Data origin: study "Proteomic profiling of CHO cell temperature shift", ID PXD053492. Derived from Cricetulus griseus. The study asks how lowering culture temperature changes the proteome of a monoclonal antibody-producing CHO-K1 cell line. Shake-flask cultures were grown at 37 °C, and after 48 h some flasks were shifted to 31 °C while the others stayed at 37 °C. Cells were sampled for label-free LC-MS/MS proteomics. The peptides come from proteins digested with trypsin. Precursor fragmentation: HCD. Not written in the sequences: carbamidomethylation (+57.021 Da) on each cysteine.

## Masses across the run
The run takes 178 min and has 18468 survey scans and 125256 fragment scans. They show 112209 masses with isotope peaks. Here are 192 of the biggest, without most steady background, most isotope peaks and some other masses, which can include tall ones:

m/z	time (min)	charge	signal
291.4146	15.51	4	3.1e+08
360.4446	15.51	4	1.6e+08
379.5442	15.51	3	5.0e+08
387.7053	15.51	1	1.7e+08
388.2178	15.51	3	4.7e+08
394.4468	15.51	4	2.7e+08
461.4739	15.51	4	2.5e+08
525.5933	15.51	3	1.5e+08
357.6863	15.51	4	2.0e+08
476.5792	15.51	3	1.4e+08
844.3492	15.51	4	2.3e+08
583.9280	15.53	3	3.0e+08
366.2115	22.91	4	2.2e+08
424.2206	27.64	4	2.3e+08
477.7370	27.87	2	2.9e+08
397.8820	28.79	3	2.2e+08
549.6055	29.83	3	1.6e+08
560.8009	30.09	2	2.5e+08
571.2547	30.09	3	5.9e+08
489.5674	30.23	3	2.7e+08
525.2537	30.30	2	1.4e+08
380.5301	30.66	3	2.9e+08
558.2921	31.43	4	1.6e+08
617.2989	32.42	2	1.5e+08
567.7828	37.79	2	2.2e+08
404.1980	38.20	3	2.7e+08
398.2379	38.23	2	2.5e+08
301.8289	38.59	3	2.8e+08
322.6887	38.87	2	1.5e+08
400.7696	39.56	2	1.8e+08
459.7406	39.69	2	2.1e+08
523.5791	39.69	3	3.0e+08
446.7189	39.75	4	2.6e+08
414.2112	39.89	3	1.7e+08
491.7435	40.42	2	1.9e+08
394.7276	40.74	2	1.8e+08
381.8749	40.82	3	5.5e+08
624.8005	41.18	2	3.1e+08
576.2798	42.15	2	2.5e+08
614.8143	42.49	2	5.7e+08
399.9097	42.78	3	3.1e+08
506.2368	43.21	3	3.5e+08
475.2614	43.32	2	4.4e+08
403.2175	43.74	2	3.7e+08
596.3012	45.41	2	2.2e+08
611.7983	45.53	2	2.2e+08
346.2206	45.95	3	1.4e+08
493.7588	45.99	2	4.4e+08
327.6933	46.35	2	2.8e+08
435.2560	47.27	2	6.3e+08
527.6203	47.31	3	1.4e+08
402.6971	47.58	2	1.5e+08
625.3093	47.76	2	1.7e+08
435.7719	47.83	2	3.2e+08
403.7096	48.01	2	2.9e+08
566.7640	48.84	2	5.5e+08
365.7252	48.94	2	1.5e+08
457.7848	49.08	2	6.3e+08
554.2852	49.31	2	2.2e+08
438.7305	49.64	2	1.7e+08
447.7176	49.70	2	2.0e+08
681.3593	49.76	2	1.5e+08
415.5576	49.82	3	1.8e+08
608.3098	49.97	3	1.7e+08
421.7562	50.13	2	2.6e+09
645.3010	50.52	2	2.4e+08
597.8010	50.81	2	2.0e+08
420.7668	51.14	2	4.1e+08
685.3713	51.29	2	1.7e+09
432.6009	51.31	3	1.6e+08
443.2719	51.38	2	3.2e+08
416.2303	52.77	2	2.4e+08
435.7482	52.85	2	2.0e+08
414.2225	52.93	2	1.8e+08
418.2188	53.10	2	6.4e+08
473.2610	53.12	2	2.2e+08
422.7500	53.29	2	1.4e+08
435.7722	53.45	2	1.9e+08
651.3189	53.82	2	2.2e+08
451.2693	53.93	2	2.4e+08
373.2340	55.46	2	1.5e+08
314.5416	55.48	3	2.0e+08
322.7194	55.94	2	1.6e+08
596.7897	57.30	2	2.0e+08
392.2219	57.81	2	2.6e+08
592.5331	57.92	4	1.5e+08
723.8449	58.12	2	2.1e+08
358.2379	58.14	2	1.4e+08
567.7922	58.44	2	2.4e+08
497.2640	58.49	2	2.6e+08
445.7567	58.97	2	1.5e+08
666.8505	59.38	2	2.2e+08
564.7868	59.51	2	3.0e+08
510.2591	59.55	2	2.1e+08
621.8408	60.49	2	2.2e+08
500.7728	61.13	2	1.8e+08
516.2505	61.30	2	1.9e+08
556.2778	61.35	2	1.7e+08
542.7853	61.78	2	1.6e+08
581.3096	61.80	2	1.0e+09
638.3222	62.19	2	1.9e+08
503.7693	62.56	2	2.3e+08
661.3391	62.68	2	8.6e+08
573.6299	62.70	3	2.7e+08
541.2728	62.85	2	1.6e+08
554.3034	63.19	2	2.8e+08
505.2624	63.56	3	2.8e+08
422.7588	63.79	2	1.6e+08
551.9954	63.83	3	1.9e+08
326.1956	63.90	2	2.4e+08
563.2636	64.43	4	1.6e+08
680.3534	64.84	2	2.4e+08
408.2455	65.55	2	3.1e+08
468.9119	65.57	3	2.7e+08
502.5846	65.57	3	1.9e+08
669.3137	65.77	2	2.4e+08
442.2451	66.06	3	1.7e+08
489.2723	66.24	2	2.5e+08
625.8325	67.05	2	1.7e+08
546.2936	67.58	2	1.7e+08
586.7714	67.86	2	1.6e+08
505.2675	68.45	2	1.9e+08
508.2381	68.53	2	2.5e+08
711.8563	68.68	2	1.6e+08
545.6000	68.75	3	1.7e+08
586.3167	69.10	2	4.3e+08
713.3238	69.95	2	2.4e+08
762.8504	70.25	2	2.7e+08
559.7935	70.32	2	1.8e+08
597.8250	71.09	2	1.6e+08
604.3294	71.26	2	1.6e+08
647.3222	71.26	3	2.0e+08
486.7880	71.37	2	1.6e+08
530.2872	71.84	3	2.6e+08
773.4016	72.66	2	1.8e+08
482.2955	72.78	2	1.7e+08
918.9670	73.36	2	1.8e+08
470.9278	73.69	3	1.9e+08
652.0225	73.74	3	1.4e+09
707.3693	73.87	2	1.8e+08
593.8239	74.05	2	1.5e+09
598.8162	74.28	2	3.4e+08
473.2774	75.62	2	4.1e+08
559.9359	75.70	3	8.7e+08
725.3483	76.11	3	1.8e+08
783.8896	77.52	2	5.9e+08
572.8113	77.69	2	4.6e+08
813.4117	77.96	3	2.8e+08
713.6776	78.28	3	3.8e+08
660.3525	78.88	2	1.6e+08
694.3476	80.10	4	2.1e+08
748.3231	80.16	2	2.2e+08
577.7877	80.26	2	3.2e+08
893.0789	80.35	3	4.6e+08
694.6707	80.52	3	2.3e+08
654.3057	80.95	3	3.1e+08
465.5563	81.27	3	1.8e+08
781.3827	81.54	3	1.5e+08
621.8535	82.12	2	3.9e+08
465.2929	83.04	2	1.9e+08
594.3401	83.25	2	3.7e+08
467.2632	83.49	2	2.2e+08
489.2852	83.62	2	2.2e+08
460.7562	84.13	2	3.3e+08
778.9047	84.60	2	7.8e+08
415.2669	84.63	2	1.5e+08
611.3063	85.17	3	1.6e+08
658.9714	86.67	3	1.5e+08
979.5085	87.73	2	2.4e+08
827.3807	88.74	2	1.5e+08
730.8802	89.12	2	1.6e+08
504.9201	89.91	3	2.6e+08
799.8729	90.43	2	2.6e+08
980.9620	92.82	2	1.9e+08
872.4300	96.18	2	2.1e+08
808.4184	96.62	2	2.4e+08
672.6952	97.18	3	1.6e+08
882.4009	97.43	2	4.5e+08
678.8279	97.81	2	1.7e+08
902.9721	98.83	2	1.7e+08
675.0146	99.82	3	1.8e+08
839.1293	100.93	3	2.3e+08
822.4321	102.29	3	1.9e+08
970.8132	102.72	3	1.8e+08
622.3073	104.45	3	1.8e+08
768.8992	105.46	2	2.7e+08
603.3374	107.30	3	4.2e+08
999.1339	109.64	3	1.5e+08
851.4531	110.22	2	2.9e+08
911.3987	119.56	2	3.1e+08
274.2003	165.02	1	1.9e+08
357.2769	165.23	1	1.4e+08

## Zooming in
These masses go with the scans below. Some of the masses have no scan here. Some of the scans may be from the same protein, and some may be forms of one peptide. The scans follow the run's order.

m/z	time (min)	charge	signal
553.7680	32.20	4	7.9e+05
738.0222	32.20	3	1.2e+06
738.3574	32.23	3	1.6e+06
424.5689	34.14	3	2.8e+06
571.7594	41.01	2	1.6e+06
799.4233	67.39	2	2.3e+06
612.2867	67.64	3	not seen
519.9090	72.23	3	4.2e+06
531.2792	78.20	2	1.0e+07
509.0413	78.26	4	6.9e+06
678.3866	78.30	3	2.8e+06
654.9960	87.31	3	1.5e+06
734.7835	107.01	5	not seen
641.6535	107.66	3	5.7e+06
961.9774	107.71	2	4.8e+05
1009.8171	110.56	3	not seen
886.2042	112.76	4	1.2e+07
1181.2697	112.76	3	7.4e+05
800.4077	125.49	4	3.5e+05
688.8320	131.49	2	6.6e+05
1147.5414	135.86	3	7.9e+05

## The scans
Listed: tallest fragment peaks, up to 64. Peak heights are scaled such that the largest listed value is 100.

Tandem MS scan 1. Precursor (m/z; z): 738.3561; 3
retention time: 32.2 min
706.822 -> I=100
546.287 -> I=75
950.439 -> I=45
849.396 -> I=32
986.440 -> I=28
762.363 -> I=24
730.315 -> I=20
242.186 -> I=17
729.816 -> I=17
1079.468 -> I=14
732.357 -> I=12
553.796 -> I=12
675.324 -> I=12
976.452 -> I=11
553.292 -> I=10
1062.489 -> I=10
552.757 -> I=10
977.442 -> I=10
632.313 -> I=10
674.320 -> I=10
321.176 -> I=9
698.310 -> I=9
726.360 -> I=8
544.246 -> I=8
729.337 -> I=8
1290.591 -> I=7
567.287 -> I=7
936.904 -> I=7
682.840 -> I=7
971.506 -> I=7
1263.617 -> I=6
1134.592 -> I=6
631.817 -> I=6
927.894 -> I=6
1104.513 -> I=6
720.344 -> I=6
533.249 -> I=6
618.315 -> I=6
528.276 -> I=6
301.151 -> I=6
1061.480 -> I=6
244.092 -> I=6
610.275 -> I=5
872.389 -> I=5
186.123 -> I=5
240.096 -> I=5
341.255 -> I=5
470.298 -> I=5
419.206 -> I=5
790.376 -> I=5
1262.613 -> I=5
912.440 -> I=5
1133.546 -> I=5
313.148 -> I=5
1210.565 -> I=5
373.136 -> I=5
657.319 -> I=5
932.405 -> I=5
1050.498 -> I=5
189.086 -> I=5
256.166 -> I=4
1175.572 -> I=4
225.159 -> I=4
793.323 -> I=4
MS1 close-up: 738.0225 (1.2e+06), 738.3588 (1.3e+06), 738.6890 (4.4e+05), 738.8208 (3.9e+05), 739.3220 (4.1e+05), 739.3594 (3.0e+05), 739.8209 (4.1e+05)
Suggested sequence: LKVEKEEN(+0.98)YETSSEPGASSK
Reliability: high
From: Swi5-dependent recombination DNA repair protein 1 homolog (LOC100755061, A0A8C2M753)
Peak labels: 189.086 [TS internal], 225.159 [b(2)-NH3], 242.186 [b(2)], 321.176 [y(3)], 341.255 [b(3)], 470.298 [b(4)], 528.276 [y(6)-H2O], 546.287 [y(6)], 632.313 [b(10)^2], 657.319 [y(7)-H2O], 674.320 [b(11)-NH3^2], 675.324 [y(7)], 682.840 [b(11)^2], 726.360 [b(12)^2], 732.357 [prec-H2O^3], 762.363 [y(8)], 849.396 [y(9)], 872.389 [y(16)^2], 927.894 [y(17)-H2O^2], 936.904 [y(17)^2], 950.439 [y(10)], 971.506 [b(8)], 977.442 [y(18)-H2O^2], 986.440 [y(18)^2], 1050.498 [y(19)^2], 1061.480 [y(11)-H2O], 1079.468 [y(11)], 1263.617 [b(10)]

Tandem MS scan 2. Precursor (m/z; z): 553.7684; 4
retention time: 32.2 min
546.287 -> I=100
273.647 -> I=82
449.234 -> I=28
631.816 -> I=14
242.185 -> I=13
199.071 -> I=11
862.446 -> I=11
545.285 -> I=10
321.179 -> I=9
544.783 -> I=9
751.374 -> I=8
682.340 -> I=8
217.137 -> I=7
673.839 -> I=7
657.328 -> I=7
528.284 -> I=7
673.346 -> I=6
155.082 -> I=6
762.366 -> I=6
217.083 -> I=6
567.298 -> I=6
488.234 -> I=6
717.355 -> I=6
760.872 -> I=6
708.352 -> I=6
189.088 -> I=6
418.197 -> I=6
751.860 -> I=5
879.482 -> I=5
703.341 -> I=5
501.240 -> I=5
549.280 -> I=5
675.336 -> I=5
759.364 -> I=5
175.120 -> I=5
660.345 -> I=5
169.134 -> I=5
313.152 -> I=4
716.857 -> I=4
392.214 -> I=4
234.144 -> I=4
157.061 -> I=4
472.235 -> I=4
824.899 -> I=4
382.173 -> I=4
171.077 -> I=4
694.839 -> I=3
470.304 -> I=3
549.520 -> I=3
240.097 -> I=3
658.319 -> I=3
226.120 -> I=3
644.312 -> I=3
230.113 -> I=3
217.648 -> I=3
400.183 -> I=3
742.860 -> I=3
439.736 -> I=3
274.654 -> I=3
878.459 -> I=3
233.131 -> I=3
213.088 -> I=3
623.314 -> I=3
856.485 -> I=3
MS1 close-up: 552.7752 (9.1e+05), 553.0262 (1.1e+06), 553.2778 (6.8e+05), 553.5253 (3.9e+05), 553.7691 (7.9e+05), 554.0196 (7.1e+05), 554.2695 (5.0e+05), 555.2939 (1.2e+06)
Relative to scan 1, this peptide measures about 1.00 Da lighter. Recurring here: scan 1's b(2), b(4), y(3), y(6), y(7) and y(8). Moved by the same mass, divided by the ion's charge: scan 1's b(10)^2 to 631.816, b(11)^2 to 682.340.
Suggested sequence: LKVEKEENYETSSEPGASSK
Reliability: very high
From: Swi5-dependent recombination DNA repair protein 1 homolog (LOC100755061, A0A8C2M753)
Peak labels: 155.082 [PG internal], 171.077 [TS-H2O internal], 189.088 [TS internal], 199.071 [SE-H2O internal], 217.083 [SE internal], 226.120 [PGA internal], 234.144 [y(2)], 242.185 [b(2)], 273.647 [y(6)^2], 313.152 [PGAS internal], 321.179 [y(3)], 392.214 [y(4)], 400.183 [PGASS internal], 449.234 [y(5)], 470.304 [b(4)], 528.284 [y(6)-H2O], 546.287 [y(6)], 549.520 [prec-NH3^4], 567.298 [b(9)^2], 631.816 [b(10)^2], 657.328 [y(7)-H2O], 675.336 [y(7)], 682.340 [b(11)^2], 716.857 [b(12)-H2O^2], 717.355 [b(12)-H2O^2 M+1], 762.366 [y(8)], 824.899 [b(14)-H2O^2], 856.485 [b(7)]

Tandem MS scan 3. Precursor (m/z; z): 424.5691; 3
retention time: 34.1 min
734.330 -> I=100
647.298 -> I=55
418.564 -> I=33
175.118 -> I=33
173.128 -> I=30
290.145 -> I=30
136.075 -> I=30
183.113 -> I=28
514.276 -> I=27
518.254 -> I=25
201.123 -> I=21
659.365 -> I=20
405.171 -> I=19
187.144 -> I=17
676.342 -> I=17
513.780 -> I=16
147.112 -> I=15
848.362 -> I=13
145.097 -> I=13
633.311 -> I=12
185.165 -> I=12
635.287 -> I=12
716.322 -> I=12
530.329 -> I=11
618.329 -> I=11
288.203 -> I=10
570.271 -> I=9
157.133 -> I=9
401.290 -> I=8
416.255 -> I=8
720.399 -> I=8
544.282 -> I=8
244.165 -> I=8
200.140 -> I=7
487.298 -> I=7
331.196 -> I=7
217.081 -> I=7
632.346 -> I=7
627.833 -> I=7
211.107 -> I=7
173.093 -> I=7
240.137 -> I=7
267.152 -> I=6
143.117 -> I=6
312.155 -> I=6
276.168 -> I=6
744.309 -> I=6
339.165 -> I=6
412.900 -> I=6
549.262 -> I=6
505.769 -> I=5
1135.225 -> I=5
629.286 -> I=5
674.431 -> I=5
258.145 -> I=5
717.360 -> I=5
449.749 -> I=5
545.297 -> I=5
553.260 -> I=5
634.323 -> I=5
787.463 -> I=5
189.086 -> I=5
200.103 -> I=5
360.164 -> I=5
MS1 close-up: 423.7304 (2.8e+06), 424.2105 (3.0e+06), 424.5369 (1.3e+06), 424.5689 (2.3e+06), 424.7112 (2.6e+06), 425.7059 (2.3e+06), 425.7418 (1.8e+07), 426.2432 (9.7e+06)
Suggested sequence: QVQEKEELLR
Reliability: very high
From: Swi5-dependent recombination DNA repair protein 1 homolog (LOC100755061, A0A8C2M753)
Peak labels: 175.118 [y(1)], 200.140 [a(2)], 211.107 [b(2)-NH3], 288.203 [y(2)], 339.165 [b(3)-NH3], 401.290 [y(3)], 418.564 [prec-H2O^3], 449.749 [y(7)-H2O^2], 513.780 [y(8)-H2O^2], 514.276 [y(8)-NH3^2], 530.329 [y(4)], 659.365 [y(5)], 787.463 [y(6)]
Looks chimeric with: LSELDDR, charge 2, m/z 424.21; its peaks: 201.123 [b(2)], 290.145 [y(2)], 405.171 [y(3)], 518.254 [y(4)], 647.298 [y(5)], 734.330 [y(6)]

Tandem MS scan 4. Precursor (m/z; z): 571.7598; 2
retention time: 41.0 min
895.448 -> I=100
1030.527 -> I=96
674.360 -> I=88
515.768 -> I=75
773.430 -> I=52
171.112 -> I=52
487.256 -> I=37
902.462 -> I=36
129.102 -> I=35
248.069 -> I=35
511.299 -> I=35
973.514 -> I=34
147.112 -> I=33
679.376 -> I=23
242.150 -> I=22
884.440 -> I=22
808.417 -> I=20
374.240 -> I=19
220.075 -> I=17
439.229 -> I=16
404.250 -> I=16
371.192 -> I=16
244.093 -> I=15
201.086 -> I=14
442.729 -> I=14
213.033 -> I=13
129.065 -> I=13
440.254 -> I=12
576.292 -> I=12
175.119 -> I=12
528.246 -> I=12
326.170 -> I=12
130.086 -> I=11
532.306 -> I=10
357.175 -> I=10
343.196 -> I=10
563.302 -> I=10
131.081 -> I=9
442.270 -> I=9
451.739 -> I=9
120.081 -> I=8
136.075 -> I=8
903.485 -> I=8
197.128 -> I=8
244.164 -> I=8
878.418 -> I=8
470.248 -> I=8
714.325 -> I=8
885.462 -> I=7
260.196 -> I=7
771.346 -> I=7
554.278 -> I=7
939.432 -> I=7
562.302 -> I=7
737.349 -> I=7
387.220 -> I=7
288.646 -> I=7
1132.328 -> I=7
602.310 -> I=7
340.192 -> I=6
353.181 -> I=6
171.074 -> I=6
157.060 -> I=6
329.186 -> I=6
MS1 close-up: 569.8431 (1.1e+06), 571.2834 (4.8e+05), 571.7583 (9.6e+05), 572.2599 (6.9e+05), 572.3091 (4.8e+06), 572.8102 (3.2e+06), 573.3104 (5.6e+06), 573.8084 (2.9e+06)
Suggested sequence: SCSEFQGSLK
Reliability: very high
From: Swi5-dependent recombination DNA repair protein 1 homolog (LOC100755061, A0A8C2M753)
Peak labels: 120.081 [imm(F)], 129.102 [y(1)-H2O], 130.086 [y(1)-NH3], 147.112 [y(1)], 220.075 [a(2)], 248.069 [b(2)], 260.196 [y(2)], 340.192 [y(6)^2], 387.220 [y(4)-NH3], 404.250 [y(4)], 528.246 [y(9)^2], 532.306 [y(5)], 679.376 [y(6)], 808.417 [y(7)], 878.418 [y(8)-NH3], 895.448 [y(8)]
Looks chimeric with: IGAEVYHNLK, charge 2, m/z 572.31; its peaks: 171.112 [b(2)], 242.150 [b(3)], 371.192 [b(4)], 374.240 [y(3)], 511.299 [y(4)], 674.360 [y(5)], 773.430 [y(6)], 1030.527 [y(9)]

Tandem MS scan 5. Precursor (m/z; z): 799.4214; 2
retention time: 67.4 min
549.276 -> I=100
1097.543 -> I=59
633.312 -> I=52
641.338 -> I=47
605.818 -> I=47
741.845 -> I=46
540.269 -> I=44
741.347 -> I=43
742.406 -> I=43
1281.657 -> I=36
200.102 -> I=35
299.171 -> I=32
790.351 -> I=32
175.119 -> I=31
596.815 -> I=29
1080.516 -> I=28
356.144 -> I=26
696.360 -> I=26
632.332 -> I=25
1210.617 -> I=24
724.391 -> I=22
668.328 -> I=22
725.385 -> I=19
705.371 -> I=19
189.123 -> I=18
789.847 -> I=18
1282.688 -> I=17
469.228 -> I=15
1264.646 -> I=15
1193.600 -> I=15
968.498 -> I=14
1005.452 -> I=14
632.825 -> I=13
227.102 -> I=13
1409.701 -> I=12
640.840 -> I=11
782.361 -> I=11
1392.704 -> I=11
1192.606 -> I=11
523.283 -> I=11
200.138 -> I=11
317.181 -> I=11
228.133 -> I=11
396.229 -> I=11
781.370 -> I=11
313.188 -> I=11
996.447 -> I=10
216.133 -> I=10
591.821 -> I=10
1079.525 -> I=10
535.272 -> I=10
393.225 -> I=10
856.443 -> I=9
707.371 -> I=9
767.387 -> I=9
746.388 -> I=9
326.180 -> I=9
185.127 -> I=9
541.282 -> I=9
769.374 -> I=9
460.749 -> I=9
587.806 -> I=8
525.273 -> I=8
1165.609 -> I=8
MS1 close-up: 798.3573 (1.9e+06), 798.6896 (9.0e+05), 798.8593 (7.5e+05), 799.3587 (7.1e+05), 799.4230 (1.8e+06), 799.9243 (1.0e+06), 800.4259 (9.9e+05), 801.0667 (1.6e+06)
Suggested sequence: QSKPVTTPEEIAQVA
Reliability: high
From: 60 kDa heat shock protein, mitochondrial (HSPD1, P18687)
Peak labels: 185.127 [IA internal], 189.123 [y(2)], 200.102 [AQ internal], 200.138 [QV-CO internal], 216.133 [SK internal], 227.102 [PE internal], 228.133 [QV internal], 299.171 [y(3)-H2O], 313.188 [SKP internal], 317.181 [y(3)], 326.180 [b(3)-H2O], 356.144 [PEE internal], 469.228 [PEEI internal], 523.283 [b(5)-NH3], 540.269 [b(10)-H2O^2], 549.276 [b(10)^2], 596.815 [b(11)-H2O^2], 605.818 [b(11)^2], 632.332 [b(12)-H2O^2], 632.825 [b(12)-NH3^2], 641.338 [b(12)^2], 696.360 [b(13)-H2O^2], 705.371 [b(13)^2], 724.391 [b(7)-H2O], 725.385 [b(7)-NH3], 742.406 [b(7)], 746.388 [b(14)-NH3^2], 856.443 [y(8)], 968.498 [b(9)], 1079.525 [b(10)-H2O], 1080.516 [b(10)-NH3], 1097.543 [b(10)], 1192.606 [b(11)-H2O], 1193.600 [b(11)-NH3], 1210.617 [b(11)], 1264.646 [b(12)-NH3], 1281.657 [b(12)], 1392.704 [b(13)-NH3], 1409.701 [b(13)]

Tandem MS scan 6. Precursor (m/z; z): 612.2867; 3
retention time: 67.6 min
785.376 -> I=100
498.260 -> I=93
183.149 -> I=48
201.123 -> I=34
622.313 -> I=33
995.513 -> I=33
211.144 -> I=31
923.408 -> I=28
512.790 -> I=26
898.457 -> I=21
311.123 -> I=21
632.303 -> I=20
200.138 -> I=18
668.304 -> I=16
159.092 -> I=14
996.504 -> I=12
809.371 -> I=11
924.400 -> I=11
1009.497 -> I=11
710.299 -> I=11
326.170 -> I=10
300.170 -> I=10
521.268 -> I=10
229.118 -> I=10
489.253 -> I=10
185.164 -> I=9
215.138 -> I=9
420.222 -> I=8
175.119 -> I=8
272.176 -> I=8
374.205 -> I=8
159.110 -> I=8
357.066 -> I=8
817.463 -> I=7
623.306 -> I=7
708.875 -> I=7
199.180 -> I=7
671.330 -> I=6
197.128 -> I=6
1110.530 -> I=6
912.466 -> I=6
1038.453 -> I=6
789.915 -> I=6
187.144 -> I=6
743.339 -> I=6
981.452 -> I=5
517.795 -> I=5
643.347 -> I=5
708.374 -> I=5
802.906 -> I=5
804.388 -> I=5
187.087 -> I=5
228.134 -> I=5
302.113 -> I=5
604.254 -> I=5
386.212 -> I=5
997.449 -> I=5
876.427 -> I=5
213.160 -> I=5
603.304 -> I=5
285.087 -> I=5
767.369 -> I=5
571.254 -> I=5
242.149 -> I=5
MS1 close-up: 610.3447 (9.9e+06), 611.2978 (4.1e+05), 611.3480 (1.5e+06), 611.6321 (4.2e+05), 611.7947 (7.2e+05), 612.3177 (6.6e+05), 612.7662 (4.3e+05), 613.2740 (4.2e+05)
Suggested sequence: NIYKEIENYPTCYK
Reliability: very low
From: Gamma-soluble NSF attachment protein (Napg, A0A8C2MQ89), if the peptide is right
Peak labels: 200.138 [a(2)], 228.134 [b(2)], 571.254 [y(4)], 668.304 [y(5)], 804.388 [y(12)^2]

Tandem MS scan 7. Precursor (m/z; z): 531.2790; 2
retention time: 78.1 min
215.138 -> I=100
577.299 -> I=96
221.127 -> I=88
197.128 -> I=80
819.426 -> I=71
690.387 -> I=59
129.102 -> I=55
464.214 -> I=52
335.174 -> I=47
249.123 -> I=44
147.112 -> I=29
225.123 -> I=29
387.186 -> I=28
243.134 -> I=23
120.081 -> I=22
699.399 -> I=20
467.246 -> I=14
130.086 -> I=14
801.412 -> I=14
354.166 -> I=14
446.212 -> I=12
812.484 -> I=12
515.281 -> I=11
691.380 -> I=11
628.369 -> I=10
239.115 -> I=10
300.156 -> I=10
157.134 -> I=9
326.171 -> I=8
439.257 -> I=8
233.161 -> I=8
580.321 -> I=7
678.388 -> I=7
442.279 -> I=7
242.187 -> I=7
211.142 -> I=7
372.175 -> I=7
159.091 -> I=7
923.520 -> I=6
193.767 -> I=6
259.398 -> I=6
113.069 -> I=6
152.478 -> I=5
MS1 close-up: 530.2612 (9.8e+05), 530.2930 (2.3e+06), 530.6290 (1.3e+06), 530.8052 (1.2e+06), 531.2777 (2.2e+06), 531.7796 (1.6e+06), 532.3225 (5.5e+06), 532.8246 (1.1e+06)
Suggested sequence: ELEIIEGMK
Reliability: very high
From: 60 kDa heat shock protein, mitochondrial (HSPD1, P18687)
Peak labels: 129.102 [y(1)-H2O], 130.086 [y(1)-NH3], 147.112 [y(1)], 215.138 [a(2)], 225.123 [b(2)-H2O], 243.134 [b(2)], 300.156 [IEG internal], 335.174 [y(3)], 354.166 [b(3)-H2O], 372.175 [b(3)], 464.214 [y(4)], 467.246 [b(4)-H2O], 577.299 [y(5)], 690.387 [y(6)], 801.412 [y(7)-H2O], 819.426 [y(7)]

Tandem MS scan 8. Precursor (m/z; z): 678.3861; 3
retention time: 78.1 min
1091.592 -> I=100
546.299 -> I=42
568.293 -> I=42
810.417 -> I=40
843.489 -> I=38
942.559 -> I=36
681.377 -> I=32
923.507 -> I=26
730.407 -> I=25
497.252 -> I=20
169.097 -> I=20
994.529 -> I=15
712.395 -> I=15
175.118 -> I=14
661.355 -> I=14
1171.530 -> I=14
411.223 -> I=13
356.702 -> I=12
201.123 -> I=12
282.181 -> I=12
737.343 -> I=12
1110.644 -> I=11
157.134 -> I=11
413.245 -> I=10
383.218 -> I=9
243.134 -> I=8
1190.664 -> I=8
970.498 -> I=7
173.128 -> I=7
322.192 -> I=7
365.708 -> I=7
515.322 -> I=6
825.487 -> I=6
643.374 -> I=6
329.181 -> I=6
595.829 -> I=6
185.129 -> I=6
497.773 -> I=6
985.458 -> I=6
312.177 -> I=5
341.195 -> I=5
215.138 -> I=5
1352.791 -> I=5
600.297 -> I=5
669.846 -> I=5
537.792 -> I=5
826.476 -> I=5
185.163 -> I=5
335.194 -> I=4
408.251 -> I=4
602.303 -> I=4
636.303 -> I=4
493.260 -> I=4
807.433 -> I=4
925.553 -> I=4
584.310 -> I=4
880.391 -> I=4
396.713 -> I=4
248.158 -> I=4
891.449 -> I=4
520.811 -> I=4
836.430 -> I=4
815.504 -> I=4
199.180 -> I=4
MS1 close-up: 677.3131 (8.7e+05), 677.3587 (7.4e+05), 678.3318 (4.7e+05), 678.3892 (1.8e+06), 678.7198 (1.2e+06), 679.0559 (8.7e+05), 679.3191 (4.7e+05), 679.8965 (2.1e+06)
Suggested sequence: KISSVQSIVPALEIANAHR
Reliability: very high
From: 60 kDa heat shock protein, mitochondrial (HSPD1, P18687)
Peak labels: 157.134 [AL-CO internal], 169.097 [PA internal], 173.128 [IS-CO internal], 175.118 [y(1)], 185.129 [AL internal], 201.123 [IS internal], 215.138 [LE-CO internal], 243.134 [LE internal], 282.181 [PAL internal], 312.177 [y(2)], 322.192 [b(6)^2], 329.181 [QSI internal], 341.195 [y(6)^2], 356.702 [b(7)-H2O^2], 365.708 [b(7)^2], 383.218 [y(3)], 396.713 [y(7)-H2O^2], 411.223 [PALE internal], 413.245 [b(8)-H2O^2], 497.252 [y(4)], 497.773 [y(9)^2], 515.322 [b(5)], 537.792 [y(10)-NH3^2], 546.299 [y(10)^2], 568.293 [y(5)], 595.829 [y(11)^2], 643.374 [b(6)], 681.377 [y(6)], 712.395 [b(7)-H2O], 730.407 [b(7)], 810.417 [y(7)], 825.487 [b(8)-H2O], 826.476 [b(8)-NH3], 843.489 [b(8)], 923.507 [y(8)], 942.559 [b(9)], 994.529 [y(9)], 1091.592 [y(10)], 1110.644 [b(11)], 1190.664 [y(11)], 1352.791 [b(13)]

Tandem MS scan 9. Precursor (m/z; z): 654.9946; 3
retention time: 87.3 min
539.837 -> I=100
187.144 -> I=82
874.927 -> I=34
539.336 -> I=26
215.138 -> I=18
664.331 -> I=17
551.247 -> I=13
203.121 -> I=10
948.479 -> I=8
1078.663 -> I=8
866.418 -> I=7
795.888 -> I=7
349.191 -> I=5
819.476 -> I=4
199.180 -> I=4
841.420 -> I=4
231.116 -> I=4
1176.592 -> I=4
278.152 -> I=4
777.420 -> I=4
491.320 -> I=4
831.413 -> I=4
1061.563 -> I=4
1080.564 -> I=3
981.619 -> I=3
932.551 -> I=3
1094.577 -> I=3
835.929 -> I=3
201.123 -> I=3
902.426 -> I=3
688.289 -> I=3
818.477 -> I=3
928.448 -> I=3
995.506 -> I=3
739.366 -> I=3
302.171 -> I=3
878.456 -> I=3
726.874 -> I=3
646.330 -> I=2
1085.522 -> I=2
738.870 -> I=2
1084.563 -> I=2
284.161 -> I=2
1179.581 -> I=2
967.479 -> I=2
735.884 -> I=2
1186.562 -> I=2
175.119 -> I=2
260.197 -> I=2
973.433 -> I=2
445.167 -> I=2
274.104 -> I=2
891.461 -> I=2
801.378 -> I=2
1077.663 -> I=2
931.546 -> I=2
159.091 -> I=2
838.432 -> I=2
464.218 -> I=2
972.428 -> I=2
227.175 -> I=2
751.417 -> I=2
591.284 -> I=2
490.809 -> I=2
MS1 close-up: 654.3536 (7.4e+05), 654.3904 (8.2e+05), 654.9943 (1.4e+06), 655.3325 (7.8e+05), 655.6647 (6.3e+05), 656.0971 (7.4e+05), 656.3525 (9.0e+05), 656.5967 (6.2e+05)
Suggested sequence: TISANGDKDIGNIISDAMK
Reliability: very high
From: 60 kDa heat shock protein, mitochondrial (HSPD1, P18687)
Peak labels: 187.144 [a(2)], 199.180 [II-CO internal], 201.123 [IS internal], 215.138 [b(2)], 227.175 [II internal], 274.104 [SDA internal], 278.152 [y(2)], 284.161 [b(3)-H2O], 302.171 [b(3)], 349.191 [y(3)], 464.218 [y(4)], 551.247 [y(5)], 646.330 [y(6)-H2O], 664.331 [y(6)], 738.870 [y(14)^2], 739.366 [y(14)^2 M+1], 777.420 [y(7)], 795.888 [y(15)^2], 831.413 [y(16)^2], 866.418 [y(17)-NH3^2], 874.927 [y(17)^2], 891.461 [y(8)], 902.426 [b(9)], 948.479 [y(9)], 1061.563 [y(10)], 1176.592 [y(11)], 1186.562 [b(12)]

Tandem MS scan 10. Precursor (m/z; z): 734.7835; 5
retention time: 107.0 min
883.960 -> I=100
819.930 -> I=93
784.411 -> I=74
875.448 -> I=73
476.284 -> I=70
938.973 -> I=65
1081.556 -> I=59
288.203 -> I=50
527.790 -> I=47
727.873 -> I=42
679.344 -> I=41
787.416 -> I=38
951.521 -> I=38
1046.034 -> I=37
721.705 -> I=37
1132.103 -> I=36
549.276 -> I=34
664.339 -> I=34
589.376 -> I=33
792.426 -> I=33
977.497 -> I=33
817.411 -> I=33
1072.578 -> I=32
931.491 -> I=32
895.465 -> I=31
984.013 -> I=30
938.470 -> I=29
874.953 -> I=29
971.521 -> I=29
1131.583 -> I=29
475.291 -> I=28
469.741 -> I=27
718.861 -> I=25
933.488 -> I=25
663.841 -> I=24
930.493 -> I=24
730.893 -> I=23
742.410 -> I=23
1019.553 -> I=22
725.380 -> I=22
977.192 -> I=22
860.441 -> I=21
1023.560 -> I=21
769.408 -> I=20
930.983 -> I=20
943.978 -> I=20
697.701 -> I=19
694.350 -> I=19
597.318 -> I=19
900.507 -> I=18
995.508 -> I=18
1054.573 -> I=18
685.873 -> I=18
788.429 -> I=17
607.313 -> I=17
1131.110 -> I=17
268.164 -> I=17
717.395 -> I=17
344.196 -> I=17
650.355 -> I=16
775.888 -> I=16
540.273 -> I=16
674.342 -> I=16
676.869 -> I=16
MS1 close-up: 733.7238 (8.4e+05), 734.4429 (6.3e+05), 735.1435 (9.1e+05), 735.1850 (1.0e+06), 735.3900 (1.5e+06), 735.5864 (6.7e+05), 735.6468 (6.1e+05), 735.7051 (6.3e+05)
Suggested sequence: QSKPVTTPEEIAQVATISANGDKDIGNIISDAMKK
Reliability: high
From: 60 kDa heat shock protein, mitochondrial (HSPD1, P18687)
Peak labels: 344.196 [b(3)], 540.273 [b(10)-H2O^2], 549.276 [b(10)^2], 597.318 [y(17)^3], 679.344 [y(6)], 697.701 [y(20)^3], 725.380 [b(7)-NH3], 742.410 [b(7)], 792.426 [y(7)], 895.465 [y(17)^2], 938.973 [y(18)^2], 995.508 [y(19)^2], 1019.553 [y(9)], 1046.034 [y(20)^2], 1081.556 [y(21)^2], 1131.110 [y(22)^2]
Looks chimeric with: LSKEETVLATVQALQTASHLSQQADLR, charge 4, m/z 735.14; its peaks: 288.203 [y(2)], 787.416 [b(7)], 817.411 [y(7)], 900.507 [b(8)], 930.493 [y(8)]

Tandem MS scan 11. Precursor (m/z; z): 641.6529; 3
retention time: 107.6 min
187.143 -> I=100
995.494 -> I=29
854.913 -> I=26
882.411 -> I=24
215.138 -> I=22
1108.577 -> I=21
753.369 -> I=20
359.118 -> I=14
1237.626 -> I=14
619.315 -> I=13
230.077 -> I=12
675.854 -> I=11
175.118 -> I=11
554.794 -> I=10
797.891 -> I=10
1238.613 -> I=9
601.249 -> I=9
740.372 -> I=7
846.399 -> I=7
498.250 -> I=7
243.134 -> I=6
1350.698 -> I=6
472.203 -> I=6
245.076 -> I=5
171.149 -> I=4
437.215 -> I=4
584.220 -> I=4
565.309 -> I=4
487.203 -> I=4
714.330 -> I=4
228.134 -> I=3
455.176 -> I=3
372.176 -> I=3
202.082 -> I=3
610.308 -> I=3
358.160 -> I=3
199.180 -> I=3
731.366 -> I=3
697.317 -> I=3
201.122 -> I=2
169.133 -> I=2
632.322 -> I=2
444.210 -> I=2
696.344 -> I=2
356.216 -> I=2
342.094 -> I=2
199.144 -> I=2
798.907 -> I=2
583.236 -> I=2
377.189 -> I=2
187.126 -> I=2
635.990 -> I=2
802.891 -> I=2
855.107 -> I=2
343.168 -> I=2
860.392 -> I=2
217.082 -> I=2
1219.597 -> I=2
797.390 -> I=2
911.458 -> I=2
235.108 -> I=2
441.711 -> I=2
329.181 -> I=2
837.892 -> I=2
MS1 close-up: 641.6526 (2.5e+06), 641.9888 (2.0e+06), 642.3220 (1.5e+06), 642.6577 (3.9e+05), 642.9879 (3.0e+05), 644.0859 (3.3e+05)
Suggested sequence: TLNDELEIIEGMKFDR
Reliability: very high
From: 60 kDa heat shock protein, mitochondrial (HSPD1, P18687)
Peak labels: 175.118 [y(1)], 187.143 [a(2)], 202.082 [ND-CO internal], 215.138 [b(2)], 217.082 [DE-CO internal], 228.134 [LN internal], 230.077 [ND internal], 243.134 [EL internal], 245.076 [DE internal], 329.181 [b(3)], 356.216 [LEI internal], 358.160 [DEL internal], 359.118 [NDE internal], 372.176 [ELE internal], 377.189 [y(6)^2], 437.215 [y(3)], 441.711 [y(7)^2], 444.210 [b(4)], 472.203 [LNDE internal], 487.203 [DELE internal], 498.250 [y(8)^2], 554.794 [y(9)^2], 565.309 [y(4)], 610.308 [y(10)-H2O^2], 619.315 [y(10)^2], 675.854 [y(11)^2], 696.344 [y(5)], 731.366 [y(12)-H2O^2], 740.372 [y(12)^2], 753.369 [y(6)], 797.891 [y(13)^2], 846.399 [y(14)-NH3^2], 854.913 [y(14)^2], 882.411 [y(7)], 911.458 [y(15)^2], 995.494 [y(8)], 1108.577 [y(9)], 1219.597 [y(10)-H2O], 1237.626 [y(10)], 1350.698 [y(11)]

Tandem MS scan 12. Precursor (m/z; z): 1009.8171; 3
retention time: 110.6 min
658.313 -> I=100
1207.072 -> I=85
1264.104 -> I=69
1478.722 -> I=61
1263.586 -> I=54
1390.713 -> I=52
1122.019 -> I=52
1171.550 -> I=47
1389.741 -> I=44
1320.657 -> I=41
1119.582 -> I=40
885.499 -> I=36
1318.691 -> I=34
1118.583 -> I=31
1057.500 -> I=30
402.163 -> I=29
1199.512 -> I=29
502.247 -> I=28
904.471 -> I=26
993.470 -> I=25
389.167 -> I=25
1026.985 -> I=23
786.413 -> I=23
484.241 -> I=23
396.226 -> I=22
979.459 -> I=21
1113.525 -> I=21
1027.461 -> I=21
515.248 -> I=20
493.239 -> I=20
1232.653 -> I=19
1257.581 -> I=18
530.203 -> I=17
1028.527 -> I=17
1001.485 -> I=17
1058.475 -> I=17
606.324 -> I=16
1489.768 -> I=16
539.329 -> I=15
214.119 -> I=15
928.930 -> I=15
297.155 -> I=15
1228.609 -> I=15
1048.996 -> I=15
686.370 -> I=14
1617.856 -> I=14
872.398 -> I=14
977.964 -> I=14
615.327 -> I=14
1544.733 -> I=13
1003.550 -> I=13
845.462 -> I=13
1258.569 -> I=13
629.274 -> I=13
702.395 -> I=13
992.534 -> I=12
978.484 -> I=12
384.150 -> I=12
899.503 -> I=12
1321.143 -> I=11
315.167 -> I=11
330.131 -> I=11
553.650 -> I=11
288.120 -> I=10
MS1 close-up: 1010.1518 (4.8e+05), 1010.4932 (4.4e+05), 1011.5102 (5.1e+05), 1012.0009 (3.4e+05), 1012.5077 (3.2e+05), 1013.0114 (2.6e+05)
Suggested sequence: TSAELLAVEQELAQEEEEELKPEEQR
Reliability: very high
From: Protein WWC2 isoform X2 (Wwc2, A0A8C2MD22)
Peak labels: 288.120 [SAE internal], 389.167 [b(4)], 484.241 [b(5)-H2O], 502.247 [b(5)], 615.327 [b(6)], 658.313 [y(5)], 686.370 [b(7)], 786.413 [y(6)], 872.398 [y(14)^2], 899.503 [y(7)], 928.930 [y(15)^2], 993.470 [y(16)^2], 1028.527 [y(8)], 1048.996 [y(17)-NH3^2], 1057.500 [y(17)^2], 1113.525 [y(18)-NH3^2], 1122.019 [y(18)^2], 1171.550 [y(19)^2], 1207.072 [y(20)^2], 1544.733 [y(12)]

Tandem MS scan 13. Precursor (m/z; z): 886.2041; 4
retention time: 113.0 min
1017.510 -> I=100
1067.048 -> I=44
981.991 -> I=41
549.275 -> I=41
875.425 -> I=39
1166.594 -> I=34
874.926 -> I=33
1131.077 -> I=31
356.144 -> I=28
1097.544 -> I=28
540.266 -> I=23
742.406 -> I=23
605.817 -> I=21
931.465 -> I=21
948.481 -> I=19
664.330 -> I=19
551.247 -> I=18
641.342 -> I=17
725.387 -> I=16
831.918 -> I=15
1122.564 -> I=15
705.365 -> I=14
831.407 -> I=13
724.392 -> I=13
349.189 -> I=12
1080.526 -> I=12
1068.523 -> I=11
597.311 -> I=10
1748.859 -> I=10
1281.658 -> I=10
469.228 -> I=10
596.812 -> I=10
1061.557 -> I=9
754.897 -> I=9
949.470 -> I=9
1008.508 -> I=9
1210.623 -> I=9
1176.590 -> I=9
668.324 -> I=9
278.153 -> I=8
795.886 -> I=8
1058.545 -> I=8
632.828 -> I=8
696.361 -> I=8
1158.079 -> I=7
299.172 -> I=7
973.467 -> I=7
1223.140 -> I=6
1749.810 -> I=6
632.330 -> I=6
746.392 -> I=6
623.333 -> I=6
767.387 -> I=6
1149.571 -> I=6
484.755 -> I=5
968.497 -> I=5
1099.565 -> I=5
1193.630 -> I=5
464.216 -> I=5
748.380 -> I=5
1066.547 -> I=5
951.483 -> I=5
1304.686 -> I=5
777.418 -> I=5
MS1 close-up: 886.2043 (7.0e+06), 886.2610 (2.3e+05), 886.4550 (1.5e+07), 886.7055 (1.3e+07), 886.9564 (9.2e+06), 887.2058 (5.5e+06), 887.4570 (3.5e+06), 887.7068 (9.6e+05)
Compared with scan 10, this peptide measures about 128.09 Da lighter. Shared peaks include scan 10's b(7) and b(10)^2. Moved by the same mass, divided by the ion's charge: that scan's y(6) to 551.247 (y(5) here), y(7) to 664.330 (y(6) here), y(17)^2 to 831.407 (y(16)^2 here), y(18)^2 to 874.926 (y(17)^2 here), y(19)^2 to 931.465 (y(18)^2 here).
Suggested sequence: QSKPVTTPEEIAQVATISANGDKDIGNIISDAMK
Reliability: very high
From: 60 kDa heat shock protein, mitochondrial (HSPD1, P18687)
Peak labels: 278.153 [y(2)], 299.172 [AQV internal], 349.189 [y(3)], 356.144 [PEE internal], 464.216 [y(4)], 469.228 [PEEI internal], 484.755 [b(9)^2], 540.266 [b(10)-H2O^2], 549.275 [b(10)^2], 551.247 [y(5)], 596.812 [b(11)-H2O^2], 597.311 [b(11)-NH3^2], 605.817 [b(11)^2], 632.330 [b(12)-H2O^2], 632.828 [b(12)-NH3^2], 641.342 [b(12)^2], 664.330 [y(6)], 668.324 [PEEIAQ internal], 696.361 [b(13)-H2O^2], 705.365 [b(13)^2], 724.392 [b(7)-H2O], 725.387 [b(7)-NH3], 742.406 [b(7)], 746.392 [b(14)-NH3^2], 754.897 [b(14)^2], 777.418 [y(7)], 795.886 [y(15)^2], 831.407 [y(16)^2], 874.926 [y(17)^2], 875.425 [y(17)^2 M+1], 931.465 [y(18)^2], 948.481 [y(9)], 951.483 [b(9)-NH3], 968.497 [b(9)], 973.467 [y(19)-NH3^2], 981.991 [y(19)^2], 1008.508 [y(20)-H2O^2], 1017.510 [y(20)^2], 1058.545 [y(21)-NH3^2], 1061.557 [y(10)], 1067.048 [y(21)^2], 1080.526 [b(10)-NH3], 1097.544 [b(10)], 1122.564 [y(22)-NH3^2], 1131.077 [y(22)^2], 1158.079 [y(23)-NH3^2], 1166.594 [y(23)^2], 1176.590 [y(11)], 1210.623 [b(11)], 1223.140 [y(24)^2], 1281.658 [b(12)], 1304.686 [y(12)], 1748.859 [y(17)]

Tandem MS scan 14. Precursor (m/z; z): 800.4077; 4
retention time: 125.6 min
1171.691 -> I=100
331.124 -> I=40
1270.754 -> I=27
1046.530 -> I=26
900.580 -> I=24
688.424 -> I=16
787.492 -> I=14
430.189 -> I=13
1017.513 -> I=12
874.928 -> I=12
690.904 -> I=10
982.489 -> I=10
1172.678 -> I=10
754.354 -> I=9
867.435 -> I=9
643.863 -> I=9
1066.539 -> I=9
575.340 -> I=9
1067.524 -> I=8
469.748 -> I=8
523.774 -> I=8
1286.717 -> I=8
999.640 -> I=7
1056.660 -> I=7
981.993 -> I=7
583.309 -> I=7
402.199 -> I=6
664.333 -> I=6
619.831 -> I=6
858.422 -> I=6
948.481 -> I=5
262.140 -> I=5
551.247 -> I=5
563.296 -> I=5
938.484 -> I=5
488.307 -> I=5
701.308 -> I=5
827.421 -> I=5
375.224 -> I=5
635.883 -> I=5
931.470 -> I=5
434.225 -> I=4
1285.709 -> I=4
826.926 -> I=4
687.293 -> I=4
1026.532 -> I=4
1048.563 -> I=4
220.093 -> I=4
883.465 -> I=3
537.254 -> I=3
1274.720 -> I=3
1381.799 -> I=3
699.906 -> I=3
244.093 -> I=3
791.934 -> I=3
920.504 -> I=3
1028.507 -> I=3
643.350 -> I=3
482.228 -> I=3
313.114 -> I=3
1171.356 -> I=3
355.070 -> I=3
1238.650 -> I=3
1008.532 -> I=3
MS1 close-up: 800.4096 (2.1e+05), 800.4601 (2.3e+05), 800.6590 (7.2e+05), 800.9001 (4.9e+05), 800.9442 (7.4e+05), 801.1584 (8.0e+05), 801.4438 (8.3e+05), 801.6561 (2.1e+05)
Relative to scan 13, the neutral mass is about 343.19 Da lighter. Shared peaks include scan 13's y(5), y(6), y(9), y(17)^2, y(18)^2, y(19)^2 and y(20)^2. Shifted by that mass: that scan's b(10) to 754.354 (b(7) here), b(12) to 938.484 (b(9) here).
Suggested sequence: PVTTPEEIAQVATISANGDKDIGNIISDAMK
Reliability: high
From: 60 kDa heat shock protein, mitochondrial (HSPD1, P18687)
Peak labels: 551.247 [y(5)], 664.333 [y(6)], 754.354 [b(7)], 874.928 [y(17)^2], 931.470 [y(18)^2], 938.484 [b(9)], 948.481 [y(9)], 981.993 [y(19)^2], 982.489 [y(19)^2 M+1], 1017.513 [y(20)^2], 1066.539 [b(10)]

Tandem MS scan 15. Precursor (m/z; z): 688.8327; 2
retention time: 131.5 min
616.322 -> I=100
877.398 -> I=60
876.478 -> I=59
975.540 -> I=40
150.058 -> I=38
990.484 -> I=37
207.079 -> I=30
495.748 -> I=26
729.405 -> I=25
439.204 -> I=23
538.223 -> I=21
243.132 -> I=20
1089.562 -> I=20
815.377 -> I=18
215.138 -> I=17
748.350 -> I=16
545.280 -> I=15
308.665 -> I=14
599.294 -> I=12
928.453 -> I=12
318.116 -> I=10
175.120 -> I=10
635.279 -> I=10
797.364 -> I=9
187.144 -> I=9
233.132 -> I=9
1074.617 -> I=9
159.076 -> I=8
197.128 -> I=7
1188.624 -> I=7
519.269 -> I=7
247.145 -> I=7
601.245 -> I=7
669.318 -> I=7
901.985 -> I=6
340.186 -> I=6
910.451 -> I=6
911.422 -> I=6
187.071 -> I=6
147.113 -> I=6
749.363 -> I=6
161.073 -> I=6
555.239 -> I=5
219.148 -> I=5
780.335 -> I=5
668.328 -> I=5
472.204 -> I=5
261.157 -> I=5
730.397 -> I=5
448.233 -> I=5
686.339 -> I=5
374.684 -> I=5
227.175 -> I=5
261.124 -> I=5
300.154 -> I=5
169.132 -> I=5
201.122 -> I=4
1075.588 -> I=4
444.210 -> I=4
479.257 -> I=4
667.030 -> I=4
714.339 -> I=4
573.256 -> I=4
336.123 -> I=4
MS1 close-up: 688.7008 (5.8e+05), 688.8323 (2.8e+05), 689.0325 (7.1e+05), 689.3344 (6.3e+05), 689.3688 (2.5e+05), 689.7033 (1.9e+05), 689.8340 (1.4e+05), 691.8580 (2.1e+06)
Against scan 11, the neutral mass is about 546.29 Da lighter. The peaks in common include scan 11's b(2) and b(4). Moved by the same mass: scan 11's y(5) to 150.058 (y(1) here), y(6) to 207.079 (y(2) here), y(7) to 336.123 (y(3) here).
Suggested sequence: TLNDELEIIEGM
Reliability: very high
From: 60 kDa heat shock protein, mitochondrial (HSPD1, P18687)
Peak labels: 150.058 [y(1)], 187.144 [a(2)], 197.128 [b(2)-H2O], 207.079 [y(2)], 215.138 [b(2)], 300.154 [IEG internal], 318.116 [y(3)-H2O], 336.123 [y(3)], 444.210 [b(4)], 472.204 [LNDE internal], 555.239 [b(5)-H2O], 573.256 [b(5)], 668.328 [b(6)-H2O], 669.318 [b(6)-NH3], 686.339 [b(6)], 797.364 [b(7)-H2O], 815.377 [b(7)], 910.451 [b(8)-H2O], 911.422 [b(8)-NH3], 928.453 [b(8)]

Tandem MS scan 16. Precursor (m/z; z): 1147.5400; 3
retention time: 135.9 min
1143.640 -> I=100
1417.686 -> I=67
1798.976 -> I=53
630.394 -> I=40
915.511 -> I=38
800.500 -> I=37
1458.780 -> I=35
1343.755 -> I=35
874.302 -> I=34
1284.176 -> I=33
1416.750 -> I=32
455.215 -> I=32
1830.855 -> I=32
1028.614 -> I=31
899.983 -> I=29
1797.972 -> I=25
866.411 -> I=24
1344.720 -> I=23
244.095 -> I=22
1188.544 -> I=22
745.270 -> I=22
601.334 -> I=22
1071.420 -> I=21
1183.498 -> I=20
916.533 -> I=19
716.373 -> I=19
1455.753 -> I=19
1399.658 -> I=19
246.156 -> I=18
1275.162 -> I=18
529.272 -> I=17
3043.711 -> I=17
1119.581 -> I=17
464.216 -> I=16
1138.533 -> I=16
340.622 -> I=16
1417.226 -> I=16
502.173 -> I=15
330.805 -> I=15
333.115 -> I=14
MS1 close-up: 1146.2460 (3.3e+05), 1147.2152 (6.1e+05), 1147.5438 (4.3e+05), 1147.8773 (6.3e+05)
Suggested sequence: NEEENEEPVLQSN(+0.98)EPELDSIDLDAVSALLAR picked at isotope +1
Reliability: low
Other possibilities: NEEENEEPVLQ(+0.98)SNEPELDSIDLDAVSALLAR picked at isotope +1 [very low]; NEEENEEPVLQSNEPELDSIDLDAVSALLAR picked at isotope +2 [very low]
Either deamidation, or the instrument picked a heavier isotope.
From: Protein WWC2 isoform X2 (Wwc2, A0A8C2MD22)
Peak labels (top candidate): 244.095 [b(2)], 246.156 [y(2)], 455.215 [EEPV internal], 502.173 [b(4)], 630.394 [y(6)], 745.270 [b(6)], 800.500 [y(8)], 874.302 [b(7)], 915.511 [y(9)], 1028.614 [y(10)], 1143.640 [y(11)], 1183.498 [b(10)], 1275.162 [y(24)-NH3^2], 1343.755 [y(13)], 1458.780 [y(14)], 1797.972 [y(17)], 1798.976 [y(17) M+1]

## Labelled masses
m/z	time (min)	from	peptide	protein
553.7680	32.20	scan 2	LKVEKEENYETSSEPGASSK	Swi5-dependent recombination DNA repair protein 1 homolog (A0A8C2M753)
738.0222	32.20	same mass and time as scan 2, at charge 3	LKVEKEENYETSSEPGASSK	Swi5-dependent recombination DNA repair protein 1 homolog (A0A8C2M753)
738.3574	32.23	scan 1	LKVEKEEN(+0.98)YETSSEPGASSK	Swi5-dependent recombination DNA repair protein 1 homolog (A0A8C2M753)
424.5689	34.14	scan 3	QVQEKEELLR	Swi5-dependent recombination DNA repair protein 1 homolog (A0A8C2M753)
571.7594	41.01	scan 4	SCSEFQGSLK	Swi5-dependent recombination DNA repair protein 1 homolog (A0A8C2M753)
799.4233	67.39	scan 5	QSKPVTTPEEIAQVA	HSPD1
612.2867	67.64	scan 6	NIYKEIENYPTCYK (only a guess)	Napg, if the peptide is right
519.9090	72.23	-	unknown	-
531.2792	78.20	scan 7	ELEIIEGMK	HSPD1
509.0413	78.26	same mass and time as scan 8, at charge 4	KISSVQSIVPALEIANAHR	HSPD1
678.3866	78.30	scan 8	KISSVQSIVPALEIANAHR	HSPD1
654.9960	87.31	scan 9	TISANGDKDIGNIISDAMK	HSPD1
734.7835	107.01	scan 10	QSKPVTTPEEIAQVATISANGDKDIGNIISDAMKK	HSPD1
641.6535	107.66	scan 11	TLNDELEIIEGMKFDR	HSPD1
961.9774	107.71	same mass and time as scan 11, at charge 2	TLNDELEIIEGMKFDR	HSPD1
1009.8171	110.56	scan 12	TSAELLAVEQELAQEEEEELKPEEQR	Wwc2
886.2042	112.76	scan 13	QSKPVTTPEEIAQVATISANGDKDIGNIISDAMK	HSPD1
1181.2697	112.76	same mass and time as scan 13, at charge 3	QSKPVTTPEEIAQVATISANGDKDIGNIISDAMK	HSPD1
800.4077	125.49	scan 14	PVTTPEEIAQVATISANGDKDIGNIISDAMK	HSPD1
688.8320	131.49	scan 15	TLNDELEIIEGM	HSPD1
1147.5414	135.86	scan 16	NEEENEEPVLQSN(+0.98)EPELDSIDLDAVSALLAR picked at isotope +1 (uncertain)	Wwc2

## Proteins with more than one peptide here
- Scans 1, 2, 3 and 4: 3 peptides of Swi5-dependent recombination DNA repair protein 1 homolog (LOC100755061, A0A8C2M753). These scans cover residues 208-227, 230-239 and 292-301 of its 375 residues.
- Scans 5, 7, 8, 9, 10, 11, 13, 14 and 15: 9 peptides of 60 kDa heat shock protein, mitochondrial (HSPD1, P18687). These scans cover residues 158-192, 206-221 and 250-268 of its 573 residues.
- Scans 12 and 16: 2 peptides of Protein WWC2 isoform X2 (Wwc2, A0A8C2MD22). These scans cover residues 832-888 of its 1190 residues.